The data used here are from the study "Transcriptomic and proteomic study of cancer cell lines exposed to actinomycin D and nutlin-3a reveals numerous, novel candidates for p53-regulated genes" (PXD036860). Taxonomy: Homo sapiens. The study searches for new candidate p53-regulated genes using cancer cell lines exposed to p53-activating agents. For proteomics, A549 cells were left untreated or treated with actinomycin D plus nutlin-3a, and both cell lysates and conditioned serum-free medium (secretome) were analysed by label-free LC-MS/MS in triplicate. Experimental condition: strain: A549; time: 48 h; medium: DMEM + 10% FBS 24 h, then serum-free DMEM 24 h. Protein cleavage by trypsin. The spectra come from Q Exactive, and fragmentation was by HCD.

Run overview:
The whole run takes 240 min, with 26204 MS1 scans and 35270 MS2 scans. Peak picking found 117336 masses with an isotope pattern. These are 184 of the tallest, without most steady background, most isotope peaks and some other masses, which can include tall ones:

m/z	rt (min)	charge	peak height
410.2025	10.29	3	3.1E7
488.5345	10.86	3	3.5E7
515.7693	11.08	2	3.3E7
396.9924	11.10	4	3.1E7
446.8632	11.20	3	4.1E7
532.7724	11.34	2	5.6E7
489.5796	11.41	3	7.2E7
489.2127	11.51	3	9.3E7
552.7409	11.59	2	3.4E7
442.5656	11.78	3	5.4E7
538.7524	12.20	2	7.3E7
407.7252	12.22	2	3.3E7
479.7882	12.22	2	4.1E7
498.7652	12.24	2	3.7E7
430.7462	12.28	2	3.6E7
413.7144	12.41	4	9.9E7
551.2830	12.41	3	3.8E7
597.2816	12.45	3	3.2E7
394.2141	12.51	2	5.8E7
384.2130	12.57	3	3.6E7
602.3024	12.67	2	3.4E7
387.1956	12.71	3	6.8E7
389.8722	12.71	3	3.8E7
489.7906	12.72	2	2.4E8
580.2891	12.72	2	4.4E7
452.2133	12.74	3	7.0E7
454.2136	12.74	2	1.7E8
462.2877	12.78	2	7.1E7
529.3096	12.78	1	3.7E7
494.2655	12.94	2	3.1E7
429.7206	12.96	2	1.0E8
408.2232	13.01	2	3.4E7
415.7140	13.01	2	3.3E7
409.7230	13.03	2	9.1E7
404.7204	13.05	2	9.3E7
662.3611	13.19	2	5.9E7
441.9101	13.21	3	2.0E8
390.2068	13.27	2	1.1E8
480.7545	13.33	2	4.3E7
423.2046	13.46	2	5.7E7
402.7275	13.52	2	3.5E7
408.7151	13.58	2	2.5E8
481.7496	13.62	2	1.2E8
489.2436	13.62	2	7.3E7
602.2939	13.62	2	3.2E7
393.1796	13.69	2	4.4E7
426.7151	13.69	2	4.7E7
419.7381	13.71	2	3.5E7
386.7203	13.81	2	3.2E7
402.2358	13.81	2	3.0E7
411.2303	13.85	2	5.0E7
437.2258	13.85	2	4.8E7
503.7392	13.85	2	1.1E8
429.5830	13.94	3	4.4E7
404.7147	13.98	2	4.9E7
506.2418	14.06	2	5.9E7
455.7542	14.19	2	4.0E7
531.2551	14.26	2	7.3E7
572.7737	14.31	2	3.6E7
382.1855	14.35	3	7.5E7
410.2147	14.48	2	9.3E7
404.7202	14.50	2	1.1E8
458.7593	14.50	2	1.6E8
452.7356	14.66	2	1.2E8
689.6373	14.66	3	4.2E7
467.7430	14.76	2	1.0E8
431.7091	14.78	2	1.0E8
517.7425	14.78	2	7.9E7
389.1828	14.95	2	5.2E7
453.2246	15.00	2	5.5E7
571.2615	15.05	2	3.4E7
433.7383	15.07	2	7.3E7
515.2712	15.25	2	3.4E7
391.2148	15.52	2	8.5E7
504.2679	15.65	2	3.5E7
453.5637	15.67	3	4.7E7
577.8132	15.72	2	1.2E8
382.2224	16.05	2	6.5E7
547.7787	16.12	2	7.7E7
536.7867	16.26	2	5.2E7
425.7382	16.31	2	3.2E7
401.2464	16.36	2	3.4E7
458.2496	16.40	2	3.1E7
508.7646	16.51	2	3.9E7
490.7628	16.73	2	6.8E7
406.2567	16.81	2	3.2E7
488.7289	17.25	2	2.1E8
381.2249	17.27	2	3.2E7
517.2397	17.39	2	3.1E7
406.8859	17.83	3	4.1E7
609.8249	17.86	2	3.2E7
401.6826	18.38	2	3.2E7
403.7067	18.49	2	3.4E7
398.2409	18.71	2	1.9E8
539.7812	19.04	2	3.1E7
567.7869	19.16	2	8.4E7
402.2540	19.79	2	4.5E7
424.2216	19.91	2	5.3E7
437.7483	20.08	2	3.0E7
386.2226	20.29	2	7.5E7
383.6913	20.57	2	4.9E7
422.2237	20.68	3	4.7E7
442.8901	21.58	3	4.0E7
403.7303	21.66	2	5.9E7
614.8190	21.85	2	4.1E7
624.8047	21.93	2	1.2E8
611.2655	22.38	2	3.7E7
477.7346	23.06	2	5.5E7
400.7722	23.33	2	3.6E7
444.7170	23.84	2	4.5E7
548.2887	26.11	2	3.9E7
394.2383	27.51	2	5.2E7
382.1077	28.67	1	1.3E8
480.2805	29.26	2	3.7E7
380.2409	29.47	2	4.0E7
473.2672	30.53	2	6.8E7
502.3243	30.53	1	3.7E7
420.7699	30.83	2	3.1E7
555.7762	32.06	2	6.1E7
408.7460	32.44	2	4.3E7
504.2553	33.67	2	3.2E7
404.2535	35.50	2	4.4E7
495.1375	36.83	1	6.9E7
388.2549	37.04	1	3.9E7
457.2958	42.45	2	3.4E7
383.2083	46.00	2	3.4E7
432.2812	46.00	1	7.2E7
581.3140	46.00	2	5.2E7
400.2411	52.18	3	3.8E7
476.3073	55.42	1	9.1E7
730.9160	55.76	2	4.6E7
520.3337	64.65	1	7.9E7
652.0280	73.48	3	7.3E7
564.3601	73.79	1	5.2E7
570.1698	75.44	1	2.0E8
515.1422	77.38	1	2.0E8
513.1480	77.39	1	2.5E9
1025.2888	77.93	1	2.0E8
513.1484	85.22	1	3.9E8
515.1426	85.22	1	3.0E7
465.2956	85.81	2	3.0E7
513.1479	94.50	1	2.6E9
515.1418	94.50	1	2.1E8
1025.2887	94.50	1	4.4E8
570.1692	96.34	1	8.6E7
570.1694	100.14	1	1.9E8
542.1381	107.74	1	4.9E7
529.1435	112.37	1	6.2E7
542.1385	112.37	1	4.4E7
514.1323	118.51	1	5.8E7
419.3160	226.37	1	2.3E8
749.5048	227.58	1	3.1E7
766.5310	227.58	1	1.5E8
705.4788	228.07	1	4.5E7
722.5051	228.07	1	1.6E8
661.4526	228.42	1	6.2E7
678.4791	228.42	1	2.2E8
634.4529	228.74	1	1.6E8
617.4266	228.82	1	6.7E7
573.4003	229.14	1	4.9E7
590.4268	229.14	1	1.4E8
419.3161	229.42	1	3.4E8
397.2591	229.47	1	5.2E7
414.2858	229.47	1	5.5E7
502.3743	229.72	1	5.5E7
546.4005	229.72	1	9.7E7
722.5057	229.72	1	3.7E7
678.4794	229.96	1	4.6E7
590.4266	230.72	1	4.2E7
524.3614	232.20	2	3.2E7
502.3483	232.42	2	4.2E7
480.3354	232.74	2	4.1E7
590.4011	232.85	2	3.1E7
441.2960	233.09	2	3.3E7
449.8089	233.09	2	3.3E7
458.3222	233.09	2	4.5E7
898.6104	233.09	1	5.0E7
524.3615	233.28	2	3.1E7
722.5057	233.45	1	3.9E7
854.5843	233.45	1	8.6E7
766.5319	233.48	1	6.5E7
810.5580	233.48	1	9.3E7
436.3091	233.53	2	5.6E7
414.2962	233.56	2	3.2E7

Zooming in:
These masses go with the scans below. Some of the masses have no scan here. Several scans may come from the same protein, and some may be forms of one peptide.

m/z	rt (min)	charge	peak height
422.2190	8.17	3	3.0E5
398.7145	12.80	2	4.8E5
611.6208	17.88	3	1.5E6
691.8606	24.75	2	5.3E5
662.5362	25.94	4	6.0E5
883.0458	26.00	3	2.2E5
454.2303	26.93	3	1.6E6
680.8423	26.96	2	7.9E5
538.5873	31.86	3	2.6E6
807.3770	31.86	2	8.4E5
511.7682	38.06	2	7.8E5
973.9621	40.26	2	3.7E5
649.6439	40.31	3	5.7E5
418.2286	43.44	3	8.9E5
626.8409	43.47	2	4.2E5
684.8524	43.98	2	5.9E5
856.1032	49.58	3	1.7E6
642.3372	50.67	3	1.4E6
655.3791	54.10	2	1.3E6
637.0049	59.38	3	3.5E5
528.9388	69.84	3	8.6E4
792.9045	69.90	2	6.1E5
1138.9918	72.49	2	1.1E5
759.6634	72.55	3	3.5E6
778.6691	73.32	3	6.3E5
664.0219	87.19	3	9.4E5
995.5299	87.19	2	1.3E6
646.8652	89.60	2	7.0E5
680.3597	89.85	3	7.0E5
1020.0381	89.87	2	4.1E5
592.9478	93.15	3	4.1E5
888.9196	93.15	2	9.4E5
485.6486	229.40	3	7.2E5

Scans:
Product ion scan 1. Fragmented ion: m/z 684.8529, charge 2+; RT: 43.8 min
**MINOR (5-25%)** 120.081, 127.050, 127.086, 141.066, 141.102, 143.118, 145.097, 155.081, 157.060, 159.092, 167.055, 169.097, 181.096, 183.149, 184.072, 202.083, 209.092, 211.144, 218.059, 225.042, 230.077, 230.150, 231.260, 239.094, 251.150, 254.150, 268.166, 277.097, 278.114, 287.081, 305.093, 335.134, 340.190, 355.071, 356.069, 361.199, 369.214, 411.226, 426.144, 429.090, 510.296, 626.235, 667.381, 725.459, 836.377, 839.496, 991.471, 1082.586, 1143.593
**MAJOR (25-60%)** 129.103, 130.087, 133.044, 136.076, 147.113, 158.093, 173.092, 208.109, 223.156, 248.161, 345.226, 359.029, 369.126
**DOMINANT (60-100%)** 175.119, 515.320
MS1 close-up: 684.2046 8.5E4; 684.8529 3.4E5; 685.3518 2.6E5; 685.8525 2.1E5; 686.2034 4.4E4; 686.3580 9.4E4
Match: QPC(+57.02)GSNPLPGLTK 99%
Source protein: Latent-transforming growth factor beta-binding protein 3 (LTBP3, Q9NS15)
Fragment assignments:
129.103 y1-H2O
130.087 y1-NH3
133.044 immonium C(cam)
147.113 y1
208.109 b2-H2O
209.092 b2-NH3
230.150 y2-H2O
248.161 y2
268.166 internal LPG
287.081 internal C(+57.02)GS-H2O
305.093 internal C(+57.02)GS
369.126 b3-NH3
369.214 internal PGLT
426.144 b4-NH3
515.320 y5
626.235 b6-H2O
725.459 y7
836.377 b8-H2O
839.496 y8
1143.593 y11

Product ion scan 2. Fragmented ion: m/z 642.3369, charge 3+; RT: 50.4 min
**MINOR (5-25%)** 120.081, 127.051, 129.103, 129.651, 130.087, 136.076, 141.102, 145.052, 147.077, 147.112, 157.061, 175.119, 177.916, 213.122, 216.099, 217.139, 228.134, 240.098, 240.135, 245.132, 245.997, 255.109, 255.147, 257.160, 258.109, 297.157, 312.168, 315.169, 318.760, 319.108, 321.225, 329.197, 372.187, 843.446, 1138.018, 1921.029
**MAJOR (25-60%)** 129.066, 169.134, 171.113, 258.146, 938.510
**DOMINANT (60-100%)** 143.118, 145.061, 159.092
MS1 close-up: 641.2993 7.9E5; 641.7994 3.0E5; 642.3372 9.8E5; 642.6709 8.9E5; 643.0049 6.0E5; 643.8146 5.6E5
Match: (+57.02)-SGLGSQVGLMP(+15.99)GSVGPVGPR 35%; else another sequence or form 65%
Source protein: Collagen alpha-2(V) chain (COL5A2, P05997), if the peptide is right
Fragment assignments:
145.061 b1
175.119 y1
228.134 internal GLG
240.098 internal P(+15.99)GS-H2O
240.135 internal LGS-H2O
255.147 y2-NH3
258.109 internal P(+15.99)GS
258.146 internal LGS
297.157 b3-H2O
312.168 y3-NH3
315.169 b3
329.197 y3
372.187 b4
938.510 y10

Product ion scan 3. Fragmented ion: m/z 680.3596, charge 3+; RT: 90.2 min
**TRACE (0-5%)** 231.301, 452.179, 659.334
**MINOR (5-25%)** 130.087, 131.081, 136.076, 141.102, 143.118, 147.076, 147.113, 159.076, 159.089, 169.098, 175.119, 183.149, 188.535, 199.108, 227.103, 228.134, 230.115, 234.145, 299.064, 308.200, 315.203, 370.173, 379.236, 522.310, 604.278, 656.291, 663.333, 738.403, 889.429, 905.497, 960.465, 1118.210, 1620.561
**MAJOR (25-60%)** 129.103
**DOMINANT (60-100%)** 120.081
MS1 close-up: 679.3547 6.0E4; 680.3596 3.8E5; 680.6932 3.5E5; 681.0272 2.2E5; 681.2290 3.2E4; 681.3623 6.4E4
Match: TGALSTGALPPLAPEGDSVASK 90%
Source protein: Latent-transforming growth factor beta-binding protein 3 (LTBP3, Q9NS15)
Fragment assignments:
129.103 y1-H2O
130.087 y1-NH3
131.081 a2
147.113 y1
159.076 b2
230.115 b3
234.145 y2
308.200 internal LPP
379.236 internal ALPP
659.334 b8
663.333 y7
889.429 y9
905.497 y19 2+
960.465 y10

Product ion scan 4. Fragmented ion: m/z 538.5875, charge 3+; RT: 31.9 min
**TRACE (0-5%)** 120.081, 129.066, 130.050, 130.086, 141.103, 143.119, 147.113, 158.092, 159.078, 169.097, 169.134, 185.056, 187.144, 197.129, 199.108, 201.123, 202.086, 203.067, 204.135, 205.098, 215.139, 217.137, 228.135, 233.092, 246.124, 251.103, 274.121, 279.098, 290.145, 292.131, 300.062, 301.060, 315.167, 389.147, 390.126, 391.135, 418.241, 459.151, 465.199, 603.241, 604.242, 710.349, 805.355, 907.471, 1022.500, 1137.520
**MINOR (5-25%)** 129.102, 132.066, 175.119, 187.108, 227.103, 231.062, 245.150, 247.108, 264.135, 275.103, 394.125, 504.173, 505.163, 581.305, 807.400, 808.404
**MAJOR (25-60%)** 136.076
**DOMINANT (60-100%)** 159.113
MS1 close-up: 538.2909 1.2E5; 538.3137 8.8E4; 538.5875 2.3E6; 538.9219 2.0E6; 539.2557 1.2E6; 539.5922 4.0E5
Match: SVQYDDVPEYKDR 99%
Source protein: CD166 antigen (ALCAM, Q13740)
Fragment assignments:
136.076 immonium Y
158.092 y1-NH3
159.113 a2
169.097 b2-H2O
169.134 internal VP-CO
175.119 y1
187.108 b2
197.129 internal VP
199.108 internal PE-CO
203.067 internal DD-CO
227.103 internal PE
228.135 internal VQ
231.062 internal DD
251.103 internal YD-CO
264.135 internal QY-CO
279.098 internal YD
290.145 y2
292.131 internal QY
315.167 b3
394.125 internal YDD
418.241 y3
581.305 y4
710.349 y5
807.400 y6

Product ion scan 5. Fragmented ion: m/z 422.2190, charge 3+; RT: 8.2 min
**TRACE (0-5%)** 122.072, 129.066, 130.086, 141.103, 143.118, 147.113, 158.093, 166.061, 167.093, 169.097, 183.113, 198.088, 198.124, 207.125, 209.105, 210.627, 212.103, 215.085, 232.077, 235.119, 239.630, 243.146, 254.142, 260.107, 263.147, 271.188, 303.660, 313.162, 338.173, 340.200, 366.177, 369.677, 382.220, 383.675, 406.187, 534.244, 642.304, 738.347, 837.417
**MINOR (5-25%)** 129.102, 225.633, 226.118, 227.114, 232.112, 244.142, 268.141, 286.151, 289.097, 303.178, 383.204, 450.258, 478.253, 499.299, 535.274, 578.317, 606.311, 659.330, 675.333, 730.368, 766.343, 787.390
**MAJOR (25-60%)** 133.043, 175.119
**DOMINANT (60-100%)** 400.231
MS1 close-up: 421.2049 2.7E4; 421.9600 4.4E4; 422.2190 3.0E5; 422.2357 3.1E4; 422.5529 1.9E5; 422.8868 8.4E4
Match: SRPHGAC(+57.02)VPQR 90%
Source protein: Latent-transforming growth factor beta-binding protein 3 (LTBP3, Q9NS15)
Fragment assignments:
129.066 internal GA
133.043 immonium C(cam)
158.093 y1-NH3
175.119 y1
198.124 internal PQ-CO
207.125 internal PH-CO
226.118 internal PQ
227.114 b2-NH3
232.077 internal AC(+57.02)
232.112 internal C(+57.02)V-CO
235.119 internal PH
239.630 b4 2+
244.142 b2
260.107 internal C(+57.02)V
268.141 b5 2+
286.151 y2-NH3
289.097 internal GAC(+57.02)
303.178 y2
303.660 b6 2+
382.220 y3-H2O
383.204 y3-NH3
383.675 b7 2+
400.231 y3
450.258 a4
478.253 b4
499.299 y4
535.274 b5
578.317 a6
606.311 b6
642.304 y5-NH3
659.330 y5
730.368 y6
738.347 a7
766.343 b7
787.390 y7

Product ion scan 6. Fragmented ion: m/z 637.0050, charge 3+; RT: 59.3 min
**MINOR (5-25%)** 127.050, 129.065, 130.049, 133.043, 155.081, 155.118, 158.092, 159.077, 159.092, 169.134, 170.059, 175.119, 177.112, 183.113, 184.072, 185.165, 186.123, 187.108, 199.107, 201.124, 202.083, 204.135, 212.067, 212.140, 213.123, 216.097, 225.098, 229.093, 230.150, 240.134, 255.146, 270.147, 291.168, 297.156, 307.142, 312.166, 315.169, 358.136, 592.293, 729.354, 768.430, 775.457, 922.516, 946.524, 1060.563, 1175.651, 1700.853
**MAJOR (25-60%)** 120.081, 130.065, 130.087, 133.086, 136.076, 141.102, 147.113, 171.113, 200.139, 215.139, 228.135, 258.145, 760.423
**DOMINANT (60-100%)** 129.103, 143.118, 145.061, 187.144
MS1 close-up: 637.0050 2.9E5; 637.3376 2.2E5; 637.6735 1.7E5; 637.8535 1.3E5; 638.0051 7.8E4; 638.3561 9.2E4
Match: (+57.02)-SGLGSQVGLMPGSVGPVGPR 25%; else SGLGSQVGLM(+57.02)PGSVGPVGPR 10%; else another sequence or form 65%
The site of the modification is ambiguous.
Source protein: Collagen alpha-2(V) chain (COL5A2, P05997), if the peptide is right
Fragment assignments (first sequence):
145.061 b1
158.092 y1-NH3
175.119 y1
184.072 b2-H2O
202.083 b2
255.146 y2-NH3
297.156 b3-H2O
312.166 y3-NH3
315.169 b3
768.430 y8
922.516 y10

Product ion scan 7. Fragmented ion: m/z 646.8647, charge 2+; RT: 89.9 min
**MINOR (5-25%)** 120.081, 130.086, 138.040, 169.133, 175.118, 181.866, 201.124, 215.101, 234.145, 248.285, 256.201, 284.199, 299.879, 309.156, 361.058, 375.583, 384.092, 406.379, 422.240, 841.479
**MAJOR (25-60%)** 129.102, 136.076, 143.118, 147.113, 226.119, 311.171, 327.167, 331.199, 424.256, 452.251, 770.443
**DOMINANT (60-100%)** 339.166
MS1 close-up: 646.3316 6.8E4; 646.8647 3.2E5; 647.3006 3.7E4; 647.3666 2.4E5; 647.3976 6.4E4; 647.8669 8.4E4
Match: (-17.03)-QNLLAPQTLPSK 99%
Source protein: a variant or close relative of Osteopontin (SPP1, P10451)
Fragment assignments:
129.102 y1-H2O
130.086 y1-NH3
147.113 y1
226.119 internal PQ
234.145 y2
309.156 internal PQT-H2O
311.171 a3
327.167 internal PQT
331.199 y3
339.166 b3
424.256 a4
452.251 b4
770.443 y7
841.479 y8

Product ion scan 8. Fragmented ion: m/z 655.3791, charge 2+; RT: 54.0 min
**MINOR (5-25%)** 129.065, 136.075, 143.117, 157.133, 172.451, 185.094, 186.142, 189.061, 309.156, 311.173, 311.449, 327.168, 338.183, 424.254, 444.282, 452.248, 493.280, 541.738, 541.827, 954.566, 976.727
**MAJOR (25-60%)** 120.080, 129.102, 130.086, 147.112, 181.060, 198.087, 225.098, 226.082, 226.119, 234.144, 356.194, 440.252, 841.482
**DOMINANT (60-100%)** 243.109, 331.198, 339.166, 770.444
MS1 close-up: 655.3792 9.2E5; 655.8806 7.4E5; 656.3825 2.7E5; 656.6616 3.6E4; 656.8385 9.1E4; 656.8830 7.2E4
Compared with scan 7, this peptide measures about 17.03 Da heavier. Shared peaks include scan 7's y1, y2, y3, y7 and y8. Shifted by that mass: scan 7's b3 to 356.194.
Match: QNLLAPQTLPSK 99%
Source protein: a variant or close relative of Osteopontin (SPP1, P10451)
Fragment assignments:
129.102 y1-H2O
130.086 y1-NH3
147.112 y1
185.094 internal PS
225.098 b2-H2O
226.082 b2-NH3
226.119 internal PQ
234.144 y2
243.109 b2
309.156 internal PQT-H2O
327.168 internal PQT
331.198 y3
338.183 b3-H2O
339.166 b3-NH3
356.194 b3
440.252 internal PQTL
444.282 y4
452.248 b4-NH3
770.444 y7
841.482 y8
954.566 y9

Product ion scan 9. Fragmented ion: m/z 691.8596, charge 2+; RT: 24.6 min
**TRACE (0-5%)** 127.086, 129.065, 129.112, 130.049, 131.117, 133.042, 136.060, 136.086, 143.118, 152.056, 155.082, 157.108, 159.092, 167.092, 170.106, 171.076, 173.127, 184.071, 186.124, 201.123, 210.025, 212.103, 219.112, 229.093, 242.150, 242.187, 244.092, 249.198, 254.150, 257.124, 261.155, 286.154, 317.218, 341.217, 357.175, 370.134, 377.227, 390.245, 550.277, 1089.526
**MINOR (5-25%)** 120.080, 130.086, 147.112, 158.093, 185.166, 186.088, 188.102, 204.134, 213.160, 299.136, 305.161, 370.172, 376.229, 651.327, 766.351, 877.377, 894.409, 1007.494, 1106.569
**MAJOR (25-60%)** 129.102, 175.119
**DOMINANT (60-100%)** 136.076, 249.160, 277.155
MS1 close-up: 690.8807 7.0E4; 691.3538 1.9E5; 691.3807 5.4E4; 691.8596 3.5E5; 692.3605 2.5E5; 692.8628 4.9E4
Match: YIVLQDTC(+57.02)SKR 99%
Source protein: Collagen alpha-2(V) chain (COL5A2, P05997)
Fragment assignments:
133.042 immonium C(cam)
136.076 immonium Y
157.108 y1-H2O
158.093 y1-NH3
175.119 y1
185.166 internal IV-CO
213.160 internal IV
242.150 internal LQ
244.092 internal QD
249.160 a2
277.155 b2
341.217 internal VLQ
357.175 internal LQD
376.229 b3
390.245 y3
550.277 y4
651.327 y5
766.351 y6
877.377 y7-NH3
894.409 y7
1007.494 y8
1089.526 y9-NH3
1106.569 y9

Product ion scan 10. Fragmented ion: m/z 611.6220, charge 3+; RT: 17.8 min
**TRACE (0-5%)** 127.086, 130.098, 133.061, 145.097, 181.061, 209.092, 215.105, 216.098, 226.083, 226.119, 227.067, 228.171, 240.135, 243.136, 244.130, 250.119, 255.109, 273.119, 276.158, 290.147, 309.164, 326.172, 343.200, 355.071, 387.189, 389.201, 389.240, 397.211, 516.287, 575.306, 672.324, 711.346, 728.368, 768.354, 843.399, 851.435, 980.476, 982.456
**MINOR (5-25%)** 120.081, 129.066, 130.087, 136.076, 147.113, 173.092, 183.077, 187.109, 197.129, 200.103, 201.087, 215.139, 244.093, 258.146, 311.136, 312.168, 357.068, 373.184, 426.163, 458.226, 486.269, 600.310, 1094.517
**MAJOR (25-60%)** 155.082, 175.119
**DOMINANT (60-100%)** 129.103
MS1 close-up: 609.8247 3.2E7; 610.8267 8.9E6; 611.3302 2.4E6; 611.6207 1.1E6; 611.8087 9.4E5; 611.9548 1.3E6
Match: EAQDVKDVDQNLM(+57.02)DR 30%; else EAQDVKDVD(+57.02)QNLMDR 5%; else another sequence or form 65%
The site of the modification is ambiguous.
Source protein: Laminin subunit gamma-1 (LAMC1, P11047), if the peptide is right
Fragment assignments (first sequence):
173.092 a2
175.119 y1
183.077 b2-H2O
201.087 b2
273.119 y2-NH3
290.147 y2
311.136 b3-H2O
343.200 internal DVK
426.163 b4-H2O
458.226 internal DVKD
768.354 b7-H2O
843.399 y14-H2O 2+
982.456 b9-H2O

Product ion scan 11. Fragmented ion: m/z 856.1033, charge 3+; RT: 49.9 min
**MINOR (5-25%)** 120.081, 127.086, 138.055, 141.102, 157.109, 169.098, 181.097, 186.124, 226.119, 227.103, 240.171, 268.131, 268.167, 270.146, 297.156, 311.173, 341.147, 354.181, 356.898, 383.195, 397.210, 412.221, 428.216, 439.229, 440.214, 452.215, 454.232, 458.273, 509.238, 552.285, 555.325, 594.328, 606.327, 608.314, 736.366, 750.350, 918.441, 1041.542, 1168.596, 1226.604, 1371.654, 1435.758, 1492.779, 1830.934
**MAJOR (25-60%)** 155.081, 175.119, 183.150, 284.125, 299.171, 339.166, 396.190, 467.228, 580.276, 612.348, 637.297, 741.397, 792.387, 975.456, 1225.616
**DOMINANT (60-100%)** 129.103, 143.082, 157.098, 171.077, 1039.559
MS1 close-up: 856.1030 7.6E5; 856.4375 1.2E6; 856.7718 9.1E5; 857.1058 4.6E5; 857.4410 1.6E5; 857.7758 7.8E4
Match: VGP(+15.99)P(+15.99)GPAGAP(+15.99)GPAGPLGEP(+15.99)GKEGPP(+15.99)GLR 70%; else another sequence or form 30%
Source protein: Collagen alpha-2(V) chain (COL5A2, P05997), if the peptide is right
Fragment assignments:
129.103 a2
157.098 b2
157.109 y1-H2O
175.119 y1
226.119 internal GPA
268.131 internal P(+15.99)GP
268.167 internal GPL
270.146 b3
284.125 internal GP(+15.99)P(+15.99)
297.156 internal PAGA
299.171 internal P(+15.99)GK
339.166 internal P(+15.99)GPA
341.147 internal GP(+15.99)P(+15.99)G
383.195 b4
396.190 internal P(+15.99)GPAG
397.210 internal PLGE
412.221 a5
428.216 internal EP(+15.99)GK
440.214 b5
452.215 internal P(+15.99)P(+15.99)GPA
458.273 y4
467.228 internal P(+15.99)GPAGA
509.238 internal P(+15.99)P(+15.99)GPAG
555.325 y5
608.314 b7
612.348 y6
736.366 b9
741.397 y7
1039.559 y10
1168.596 y11
1225.616 y12
1435.758 y14
1492.779 y15
1830.934 y19

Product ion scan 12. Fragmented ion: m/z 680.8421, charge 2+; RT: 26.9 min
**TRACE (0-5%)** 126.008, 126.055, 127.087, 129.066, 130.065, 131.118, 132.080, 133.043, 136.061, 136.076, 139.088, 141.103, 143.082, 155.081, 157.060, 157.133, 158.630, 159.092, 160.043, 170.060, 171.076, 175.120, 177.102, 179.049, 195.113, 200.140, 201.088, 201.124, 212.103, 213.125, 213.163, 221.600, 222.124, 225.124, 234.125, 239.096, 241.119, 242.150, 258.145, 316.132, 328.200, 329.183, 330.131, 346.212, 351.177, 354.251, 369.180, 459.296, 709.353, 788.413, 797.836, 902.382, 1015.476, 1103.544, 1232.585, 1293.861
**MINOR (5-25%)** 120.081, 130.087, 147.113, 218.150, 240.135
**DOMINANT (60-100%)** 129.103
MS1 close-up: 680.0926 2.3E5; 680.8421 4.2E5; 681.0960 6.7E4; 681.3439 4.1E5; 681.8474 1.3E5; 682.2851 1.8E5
Match: KEWEEAELQAK 99%
Source protein: Amyloid beta precursor like protein 2 (APLP2, Q06481)
Fragment assignments:
129.103 y1-H2O
130.087 y1-NH3
147.113 y1
159.092 immonium W
200.140 y2-H2O
201.124 y2-NH3
218.150 y2
240.135 b2-H2O
241.119 b2-NH3
258.145 b2
328.200 y3-H2O
329.183 y3-NH3
330.131 internal EEA
346.212 y3
459.296 y4
788.413 y7
902.382 b7
1015.476 b8
1103.544 y9
1232.585 y10

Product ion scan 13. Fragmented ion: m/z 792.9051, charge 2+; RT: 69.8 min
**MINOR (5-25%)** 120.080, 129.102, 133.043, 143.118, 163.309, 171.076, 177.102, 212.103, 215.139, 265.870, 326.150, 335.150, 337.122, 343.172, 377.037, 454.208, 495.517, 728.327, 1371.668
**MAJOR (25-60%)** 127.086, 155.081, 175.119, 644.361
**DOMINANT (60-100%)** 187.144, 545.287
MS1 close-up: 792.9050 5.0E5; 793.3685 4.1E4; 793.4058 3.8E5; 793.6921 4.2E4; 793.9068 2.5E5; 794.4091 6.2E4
Match: TLPGGNQC(+57.02)IVPIC(+57.02)R 90%
Source protein: Fibrillin-2 (FBN2, P35556) (or a close relative)
Fragment assignments:
127.086 internal PG-CO
133.043 immonium C(cam)
155.081 internal PG
175.119 y1
187.144 a2
212.103 internal PGG
215.139 b2
335.150 y2
454.208 internal PGGNQ
545.287 y4
644.361 y5

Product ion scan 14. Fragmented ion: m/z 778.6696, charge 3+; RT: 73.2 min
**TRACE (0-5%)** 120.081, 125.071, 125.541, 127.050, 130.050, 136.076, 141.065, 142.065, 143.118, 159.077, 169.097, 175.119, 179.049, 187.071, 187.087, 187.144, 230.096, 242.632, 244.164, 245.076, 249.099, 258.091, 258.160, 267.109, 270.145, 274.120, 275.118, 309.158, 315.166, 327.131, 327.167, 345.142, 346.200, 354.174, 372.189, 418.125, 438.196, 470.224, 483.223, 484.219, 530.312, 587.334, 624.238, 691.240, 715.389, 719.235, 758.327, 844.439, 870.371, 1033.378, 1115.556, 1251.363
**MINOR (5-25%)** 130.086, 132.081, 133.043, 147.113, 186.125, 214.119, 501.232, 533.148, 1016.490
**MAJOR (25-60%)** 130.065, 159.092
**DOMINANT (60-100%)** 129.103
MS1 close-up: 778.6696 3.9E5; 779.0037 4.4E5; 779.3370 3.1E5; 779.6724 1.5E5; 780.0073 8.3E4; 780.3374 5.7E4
Match: (+57.02)-VGTGEPC(+57.02)C(+57.02)DWVGDEGAGHFVK 70%; else another sequence or form 30%
Source protein: 6-phosphogluconate dehydrogenase, decarboxylating (PGD, P52209), if the peptide is right
Fragment assignments:
120.081 immonium F
129.103 a1
130.086 y1-NH3
133.043 immonium C(cam)
141.065 internal GT-H2O
147.113 y1
159.077 internal GT
159.092 immonium W
186.125 a2
187.071 internal GE
214.119 b2
230.096 internal PC(+57.02)-CO
245.076 internal DE
258.091 internal PC(+57.02)
315.166 b3
345.142 internal GTGE
354.174 b4-H2O
372.189 b4
418.125 internal PC(+57.02)C(+57.02)
483.223 b5-H2O
501.232 b5
530.312 y4
533.148 internal PC(+57.02)C(+57.02)D
587.334 y5
715.389 y7
719.235 internal PC(+57.02)C(+57.02)DW
758.327 b7
844.439 y8
1016.490 y10
1033.378 b9
1115.556 y11

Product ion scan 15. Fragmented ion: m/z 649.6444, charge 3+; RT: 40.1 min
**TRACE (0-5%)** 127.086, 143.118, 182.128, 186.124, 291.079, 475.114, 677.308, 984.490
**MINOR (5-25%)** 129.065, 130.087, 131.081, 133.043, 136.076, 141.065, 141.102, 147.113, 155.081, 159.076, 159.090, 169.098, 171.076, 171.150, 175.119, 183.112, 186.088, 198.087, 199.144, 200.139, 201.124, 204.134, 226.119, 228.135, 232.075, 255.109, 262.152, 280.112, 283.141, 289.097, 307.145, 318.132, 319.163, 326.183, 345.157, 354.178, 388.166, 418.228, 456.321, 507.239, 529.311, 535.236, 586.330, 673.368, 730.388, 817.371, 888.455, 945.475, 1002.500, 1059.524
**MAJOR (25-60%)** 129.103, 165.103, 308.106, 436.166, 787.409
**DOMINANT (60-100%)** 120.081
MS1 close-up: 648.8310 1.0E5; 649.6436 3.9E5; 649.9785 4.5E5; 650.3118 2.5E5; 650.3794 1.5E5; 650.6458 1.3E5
Match: FC(+57.02)QVPAGGAGGGTGGSGPGLSR 99%
Source protein: Latent-transforming growth factor beta-binding protein 3 (LTBP3, Q9NS15)
Fragment assignments:
120.081 immonium F
127.086 internal GP-CO
129.065 internal AG
131.081 internal GT-CO
133.043 immonium C(cam)
141.065 internal GT-H2O
141.102 internal PA-CO
155.081 internal GP
159.076 internal GT
169.098 internal PA
175.119 y1
183.112 internal LS-H2O
186.088 internal AGG
200.139 internal QV-CO
201.124 internal LS
226.119 internal PAG
228.135 internal QV
262.152 y2
280.112 a2
283.141 internal PAGG
289.097 internal C(+57.02)Q
308.106 b2
354.178 internal PAGGA
388.166 internal C(+57.02)QV
436.166 b3
507.239 a4
529.311 y5
535.236 b4
586.330 y6
673.368 y7
730.388 y8
787.409 y9
817.371 b8
888.455 y10
945.475 y11
984.490 y12-H2O
1002.500 y12
1059.524 y13

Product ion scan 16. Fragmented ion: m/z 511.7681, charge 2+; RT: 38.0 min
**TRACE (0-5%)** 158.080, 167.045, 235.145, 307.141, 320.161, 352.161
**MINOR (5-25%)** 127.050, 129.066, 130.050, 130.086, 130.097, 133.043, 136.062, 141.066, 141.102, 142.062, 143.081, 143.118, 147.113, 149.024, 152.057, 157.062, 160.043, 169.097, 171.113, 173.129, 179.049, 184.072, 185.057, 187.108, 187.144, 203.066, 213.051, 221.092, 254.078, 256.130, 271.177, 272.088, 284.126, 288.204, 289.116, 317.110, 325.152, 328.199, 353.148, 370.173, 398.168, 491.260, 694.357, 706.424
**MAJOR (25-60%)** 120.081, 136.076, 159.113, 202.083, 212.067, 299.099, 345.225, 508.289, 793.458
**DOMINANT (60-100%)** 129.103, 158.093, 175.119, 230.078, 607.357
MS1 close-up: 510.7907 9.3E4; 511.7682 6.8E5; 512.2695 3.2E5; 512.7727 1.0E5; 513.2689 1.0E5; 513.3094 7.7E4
Match: (+57.02)-GDSVVYGLR 70%; else another sequence or form 30%
Source protein: Osteopontin (SPP1, P10451), if the peptide is right
Fragment assignments:
136.076 immonium Y
143.118 internal GL-CO
158.093 y1-NH3
159.113 internal SV-CO
169.097 internal SV-H2O
171.113 internal GL
175.119 y1
185.057 internal DS-H2O
187.108 internal SV
202.083 a2
203.066 internal DS
212.067 b2-H2O
221.092 internal YG
230.078 b2
271.177 y2-NH3
288.204 y2
289.116 a3
299.099 b3-H2O
317.110 b3
320.161 internal VYG
328.199 y3-NH3
345.225 y3
398.168 b4-H2O
491.260 y4-NH3
508.289 y4
607.357 y5
706.424 y6
793.458 y7

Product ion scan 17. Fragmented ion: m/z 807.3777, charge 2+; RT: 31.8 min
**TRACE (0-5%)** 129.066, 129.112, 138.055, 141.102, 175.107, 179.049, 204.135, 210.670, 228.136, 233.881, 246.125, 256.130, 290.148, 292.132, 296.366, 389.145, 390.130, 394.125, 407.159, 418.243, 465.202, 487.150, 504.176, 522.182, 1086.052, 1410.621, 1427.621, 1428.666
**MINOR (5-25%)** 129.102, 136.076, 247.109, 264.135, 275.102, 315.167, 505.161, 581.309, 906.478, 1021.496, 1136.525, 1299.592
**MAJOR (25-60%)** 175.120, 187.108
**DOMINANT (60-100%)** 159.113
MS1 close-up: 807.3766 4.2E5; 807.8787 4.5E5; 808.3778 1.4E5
The same neutral mass as scan 4, in a different charge state and at about the same time. Shared peaks include scan 4's b2, b3, y1, y2, y3 and y4.
Match: SVQYDDVPEYKDR 99%
Source protein: CD166 antigen (ALCAM, Q13740)
Fragment assignments:
129.112 immonium R
136.076 immonium Y
159.113 a2
175.120 y1
187.108 b2
228.136 internal VQ
264.135 internal QY-CO
290.148 y2
292.132 internal QY
315.167 b3
394.125 internal YDD
407.159 internal QYD
418.243 y3
522.182 internal QYDD
581.309 y4
906.478 y7
1021.496 y8
1136.525 y9
1299.592 y10
1410.621 y11-NH3

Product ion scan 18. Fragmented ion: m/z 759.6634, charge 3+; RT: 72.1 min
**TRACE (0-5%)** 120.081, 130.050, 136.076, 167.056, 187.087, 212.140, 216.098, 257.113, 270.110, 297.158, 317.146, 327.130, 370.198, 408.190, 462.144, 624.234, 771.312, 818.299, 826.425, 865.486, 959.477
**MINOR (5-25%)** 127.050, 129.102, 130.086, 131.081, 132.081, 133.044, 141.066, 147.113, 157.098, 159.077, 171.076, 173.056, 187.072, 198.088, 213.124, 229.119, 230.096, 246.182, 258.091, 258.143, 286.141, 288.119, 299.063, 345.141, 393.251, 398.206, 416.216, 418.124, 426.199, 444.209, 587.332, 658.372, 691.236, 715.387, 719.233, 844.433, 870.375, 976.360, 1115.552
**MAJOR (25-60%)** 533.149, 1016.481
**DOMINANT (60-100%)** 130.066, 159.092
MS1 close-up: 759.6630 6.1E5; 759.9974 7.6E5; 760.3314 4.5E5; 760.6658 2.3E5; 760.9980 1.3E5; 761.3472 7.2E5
Match: VGTGEPC(+57.02)C(+57.02)DWVGDEGAGHFVK 99%
Source protein: 6-phosphogluconate dehydrogenase, decarboxylating (PGD, P52209)
Fragment assignments:
120.081 immonium F
129.102 a2
130.086 y1-NH3
131.081 internal GT-CO
133.044 immonium C(cam)
141.066 internal GT-H2O
147.113 y1
157.098 b2
159.077 internal GT
159.092 immonium W
173.056 internal GD
187.072 internal GE
198.088 internal GTG-H2O
216.098 internal GTG
230.096 internal PC(+57.02)-CO
246.182 y2
258.091 internal PC(+57.02)
258.143 b3
270.110 internal TGE-H2O
288.119 internal TGE
297.158 b4-H2O
345.141 internal GTGE
393.251 y3
416.216 a5
418.124 internal PC(+57.02)C(+57.02)
426.199 b5-H2O
444.209 b5
462.144 internal C(+57.02)DW
533.149 internal PC(+57.02)C(+57.02)D
587.332 y5
658.372 y6
715.387 y7
719.233 internal PC(+57.02)C(+57.02)DW
818.299 internal PC(+57.02)C(+57.02)DWV
826.425 y8-H2O
844.433 y8
976.360 b9
1016.481 y10
1115.552 y11

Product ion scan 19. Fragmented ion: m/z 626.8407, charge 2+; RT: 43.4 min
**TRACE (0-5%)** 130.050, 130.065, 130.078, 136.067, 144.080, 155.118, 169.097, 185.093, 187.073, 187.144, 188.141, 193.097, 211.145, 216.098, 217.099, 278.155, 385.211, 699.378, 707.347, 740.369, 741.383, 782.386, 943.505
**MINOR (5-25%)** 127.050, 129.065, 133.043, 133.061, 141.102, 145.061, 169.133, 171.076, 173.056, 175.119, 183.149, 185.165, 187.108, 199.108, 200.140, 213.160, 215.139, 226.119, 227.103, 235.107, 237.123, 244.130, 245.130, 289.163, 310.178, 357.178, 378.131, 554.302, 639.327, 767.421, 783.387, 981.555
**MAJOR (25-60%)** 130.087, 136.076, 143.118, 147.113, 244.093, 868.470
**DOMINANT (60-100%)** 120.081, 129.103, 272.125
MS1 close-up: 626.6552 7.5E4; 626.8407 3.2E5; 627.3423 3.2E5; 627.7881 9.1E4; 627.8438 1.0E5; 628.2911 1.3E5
Match: GDVLTGRPFYK 99%
Source protein: Fibrillin-2 (FBN2, P35556)
Fragment assignments:
120.081 immonium F
129.103 y1-H2O
130.087 y1-NH3
136.076 immonium Y
145.061 a2
147.113 y1
173.056 b2
185.165 internal VL-CO
187.144 internal LT-CO
213.160 internal VL
215.139 internal LT
244.130 a3
245.130 internal PF
272.125 b3
310.178 y2
385.211 b4
554.302 y4
699.378 b7
767.421 y6
868.470 y7
943.505 b9
981.555 y8

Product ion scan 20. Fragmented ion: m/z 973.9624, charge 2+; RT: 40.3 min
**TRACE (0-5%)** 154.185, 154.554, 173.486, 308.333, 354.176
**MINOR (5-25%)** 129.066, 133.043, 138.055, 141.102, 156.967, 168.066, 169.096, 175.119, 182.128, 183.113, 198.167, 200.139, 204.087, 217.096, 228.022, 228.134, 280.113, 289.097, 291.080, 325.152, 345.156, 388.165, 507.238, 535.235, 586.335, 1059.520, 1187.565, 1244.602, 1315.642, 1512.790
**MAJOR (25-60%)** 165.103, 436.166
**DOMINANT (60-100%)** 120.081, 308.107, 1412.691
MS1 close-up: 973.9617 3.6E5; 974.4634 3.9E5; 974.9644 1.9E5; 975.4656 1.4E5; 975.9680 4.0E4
Same neutral mass as scan 15, in a different charge state and at about the same time. Recurring here: that scan's b2, b3, b4, y1, y6 and y13.
Match: FC(+57.02)QVPAGGAGGGTGGSGPGLSR 90%
Source protein: Latent-transforming growth factor beta-binding protein 3 (LTBP3, Q9NS15)
Fragment assignments:
120.081 immonium F
129.066 internal AG
133.043 immonium C(cam)
141.102 internal PA-CO
169.096 internal PA
175.119 y1
200.139 internal QV-CO
228.134 internal QV
280.113 a2
289.097 internal C(+57.02)Q
308.107 b2
354.176 internal PAGGA
388.165 internal C(+57.02)QV
436.166 b3
507.238 a4
535.235 b4
586.335 y6
1059.520 y13
1244.602 y16
1315.642 y17
1412.691 y18

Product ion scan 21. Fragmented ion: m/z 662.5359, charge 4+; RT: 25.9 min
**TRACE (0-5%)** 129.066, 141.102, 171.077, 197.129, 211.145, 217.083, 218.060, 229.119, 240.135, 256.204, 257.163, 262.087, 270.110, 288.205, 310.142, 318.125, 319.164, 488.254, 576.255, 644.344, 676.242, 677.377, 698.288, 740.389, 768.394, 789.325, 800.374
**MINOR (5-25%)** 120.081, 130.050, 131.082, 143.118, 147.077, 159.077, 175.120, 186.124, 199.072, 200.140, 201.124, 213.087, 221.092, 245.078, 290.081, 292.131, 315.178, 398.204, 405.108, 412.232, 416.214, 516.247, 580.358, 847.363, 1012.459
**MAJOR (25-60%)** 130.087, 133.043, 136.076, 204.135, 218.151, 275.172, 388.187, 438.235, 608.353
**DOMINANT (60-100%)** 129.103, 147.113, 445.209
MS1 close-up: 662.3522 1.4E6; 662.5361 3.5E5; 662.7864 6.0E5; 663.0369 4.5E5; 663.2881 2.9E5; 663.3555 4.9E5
Match: ASRPPVC(+57.02)EDIDEC(+57.02)RDPSSC(+57.02)PDGK 99%
Source protein: Latent-transforming growth factor beta-binding protein 3 (LTBP3, Q9NS15)
Fragment assignments:
129.103 y1-H2O
130.087 y1-NH3
131.082 a2
133.043 immonium C(cam)
147.113 y1
159.077 b2
186.124 y2-H2O
204.135 y2
270.110 internal PDG
315.178 b3
319.164 y3
398.204 y4-H2O
405.108 internal C(+57.02)ED
412.232 b4
416.214 y4
576.255 y5
580.358 a6
608.353 b6
698.288 internal PPVC(+57.02)ED
740.389 a7
768.394 b7
847.363 y8
1012.459 b9

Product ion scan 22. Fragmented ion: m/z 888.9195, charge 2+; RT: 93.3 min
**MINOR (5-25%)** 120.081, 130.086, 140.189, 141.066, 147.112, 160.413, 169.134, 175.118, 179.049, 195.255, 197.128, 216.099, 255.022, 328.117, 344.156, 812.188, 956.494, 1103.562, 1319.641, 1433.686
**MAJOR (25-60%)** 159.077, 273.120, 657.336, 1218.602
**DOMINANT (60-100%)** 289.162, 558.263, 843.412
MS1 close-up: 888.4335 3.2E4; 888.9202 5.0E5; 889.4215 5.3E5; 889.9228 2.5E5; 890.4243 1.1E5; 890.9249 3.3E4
Match: TGNANTDFIWVGPDNR 99%
Source protein: Amphoterin-induced protein 2 (AMIGO2, Q86SJ2)
Fragment assignments:
120.081 immonium F
141.066 b2-H2O
159.077 b2
175.118 y1
216.099 internal NT
273.120 b3
289.162 y2
344.156 b4
558.263 y5
657.336 y6
843.412 y7
956.494 y8
1103.562 y9
1218.602 y10
1319.641 y11
1433.686 y12

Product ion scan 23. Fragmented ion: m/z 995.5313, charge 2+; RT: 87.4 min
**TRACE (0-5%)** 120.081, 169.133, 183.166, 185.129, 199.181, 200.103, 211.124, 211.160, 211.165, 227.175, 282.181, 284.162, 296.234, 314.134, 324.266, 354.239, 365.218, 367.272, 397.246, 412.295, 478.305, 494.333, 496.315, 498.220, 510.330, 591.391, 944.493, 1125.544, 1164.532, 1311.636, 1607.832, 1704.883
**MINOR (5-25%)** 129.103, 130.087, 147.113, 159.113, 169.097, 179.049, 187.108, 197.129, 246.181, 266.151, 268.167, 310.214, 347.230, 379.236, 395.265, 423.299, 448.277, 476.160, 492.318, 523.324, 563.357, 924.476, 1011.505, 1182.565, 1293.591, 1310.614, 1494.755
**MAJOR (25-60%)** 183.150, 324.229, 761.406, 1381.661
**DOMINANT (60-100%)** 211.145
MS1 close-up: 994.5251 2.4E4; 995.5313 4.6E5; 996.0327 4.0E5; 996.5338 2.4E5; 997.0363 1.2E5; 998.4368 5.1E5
Match: VSVPLIAQGNSYPSETTVK 99%
Source protein: Laminin subunit gamma-1 (LAMC1, P11047)
Fragment assignments:
129.103 y1-H2O
130.087 y1-NH3
147.113 y1
159.113 a2
169.097 b2-H2O
187.108 b2
246.181 y2
266.151 internal SVP-H2O
268.167 b3-H2O
284.162 internal SVP
310.214 internal VPL
314.134 internal PSE
324.229 internal PLI
347.230 y3
365.218 b4-H2O
395.265 internal PLIA
397.246 internal SVPL
423.299 internal VPLI
448.277 y4
478.305 b5-H2O
496.315 b5
523.324 internal PLIAQ
591.391 b6-H2O
761.406 y7
924.476 y8
1011.505 y9
1125.544 y10
1182.565 y11
1293.591 y12-NH3
1310.614 y12
1381.661 y13
1494.755 y14
1607.832 y15
1704.883 y16

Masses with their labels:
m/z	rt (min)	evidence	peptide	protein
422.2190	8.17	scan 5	SRPHGAC(+57.02)VPQR	LTBP3
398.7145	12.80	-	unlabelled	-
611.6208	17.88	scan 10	EAQDVKDVDQNLM(+57.02)DR (only a guess)	LAMC1, if the peptide is right
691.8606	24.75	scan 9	YIVLQDTC(+57.02)SKR	COL5A2
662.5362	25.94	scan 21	ASRPPVC(+57.02)EDIDEC(+57.02)RDPSSC(+57.02)PDGK	LTBP3
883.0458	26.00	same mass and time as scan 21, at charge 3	ASRPPVC(+57.02)EDIDEC(+57.02)RDPSSC(+57.02)PDGK	LTBP3
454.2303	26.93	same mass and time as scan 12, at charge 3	KEWEEAELQAK	APLP2
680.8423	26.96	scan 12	KEWEEAELQAK	APLP2
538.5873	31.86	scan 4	SVQYDDVPEYKDR	ALCAM
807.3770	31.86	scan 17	SVQYDDVPEYKDR	ALCAM
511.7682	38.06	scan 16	(+57.02)-GDSVVYGLR (uncertain)	SPP1, if the peptide is right
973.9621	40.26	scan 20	FC(+57.02)QVPAGGAGGGTGGSGPGLSR	LTBP3
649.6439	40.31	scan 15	FC(+57.02)QVPAGGAGGGTGGSGPGLSR	LTBP3
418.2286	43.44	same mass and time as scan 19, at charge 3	GDVLTGRPFYK	FBN2
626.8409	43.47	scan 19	GDVLTGRPFYK	FBN2
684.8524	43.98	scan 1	QPC(+57.02)GSNPLPGLTK	LTBP3
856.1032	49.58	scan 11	VGP(+15.99)P(+15.99)GPAGAP(+15.99)GPAGPLGEP(+15.99)GKEGPP(+15.99)GLR (uncertain)	COL5A2, if the peptide is right
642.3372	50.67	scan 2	(+57.02)-SGLGSQVGLMP(+15.99)GSVGPVGPR (only a guess)	COL5A2, if the peptide is right
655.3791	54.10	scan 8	QNLLAPQTLPSK	a variant or close relative of SPP1
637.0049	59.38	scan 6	(+57.02)-SGLGSQVGLMPGSVGPVGPR (only a guess)	COL5A2, if the peptide is right
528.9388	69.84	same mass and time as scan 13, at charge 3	TLPGGNQC(+57.02)IVPIC(+57.02)R	FBN2 (or a close relative)
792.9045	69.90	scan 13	TLPGGNQC(+57.02)IVPIC(+57.02)R	FBN2 (or a close relative)
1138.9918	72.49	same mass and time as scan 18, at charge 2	VGTGEPC(+57.02)C(+57.02)DWVGDEGAGHFVK	PGD
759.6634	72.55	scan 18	VGTGEPC(+57.02)C(+57.02)DWVGDEGAGHFVK	PGD
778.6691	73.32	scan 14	(+57.02)-VGTGEPC(+57.02)C(+57.02)DWVGDEGAGHFVK (uncertain)	PGD, if the peptide is right
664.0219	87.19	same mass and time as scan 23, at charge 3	VSVPLIAQGNSYPSETTVK	LAMC1
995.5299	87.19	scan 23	VSVPLIAQGNSYPSETTVK	LAMC1
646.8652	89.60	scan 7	(-17.03)-QNLLAPQTLPSK	a variant or close relative of SPP1
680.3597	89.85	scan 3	TGALSTGALPPLAPEGDSVASK	LTBP3
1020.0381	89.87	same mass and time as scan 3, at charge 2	TGALSTGALPPLAPEGDSVASK	LTBP3
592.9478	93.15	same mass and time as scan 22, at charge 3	TGNANTDFIWVGPDNR	AMIGO2
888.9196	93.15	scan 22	TGNANTDFIWVGPDNR	AMIGO2
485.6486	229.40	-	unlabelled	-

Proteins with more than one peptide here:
- Scans 1, 3, 5, 15, 20 and 21: 5 peptides of Latent-transforming growth factor beta-binding protein 3 (LTBP3, Q9NS15). These scans cover residues 139-182, 287-299, 695-717 and 1291-1301 of its 1303 residues.
- Scans 13 and 19: 2 peptides of Fibrillin-2 (FBN2, P35556). These scans cover residues 103-116 and 1062-1072 of its 2912 residues. 1 of the peptides could also come from a close relative.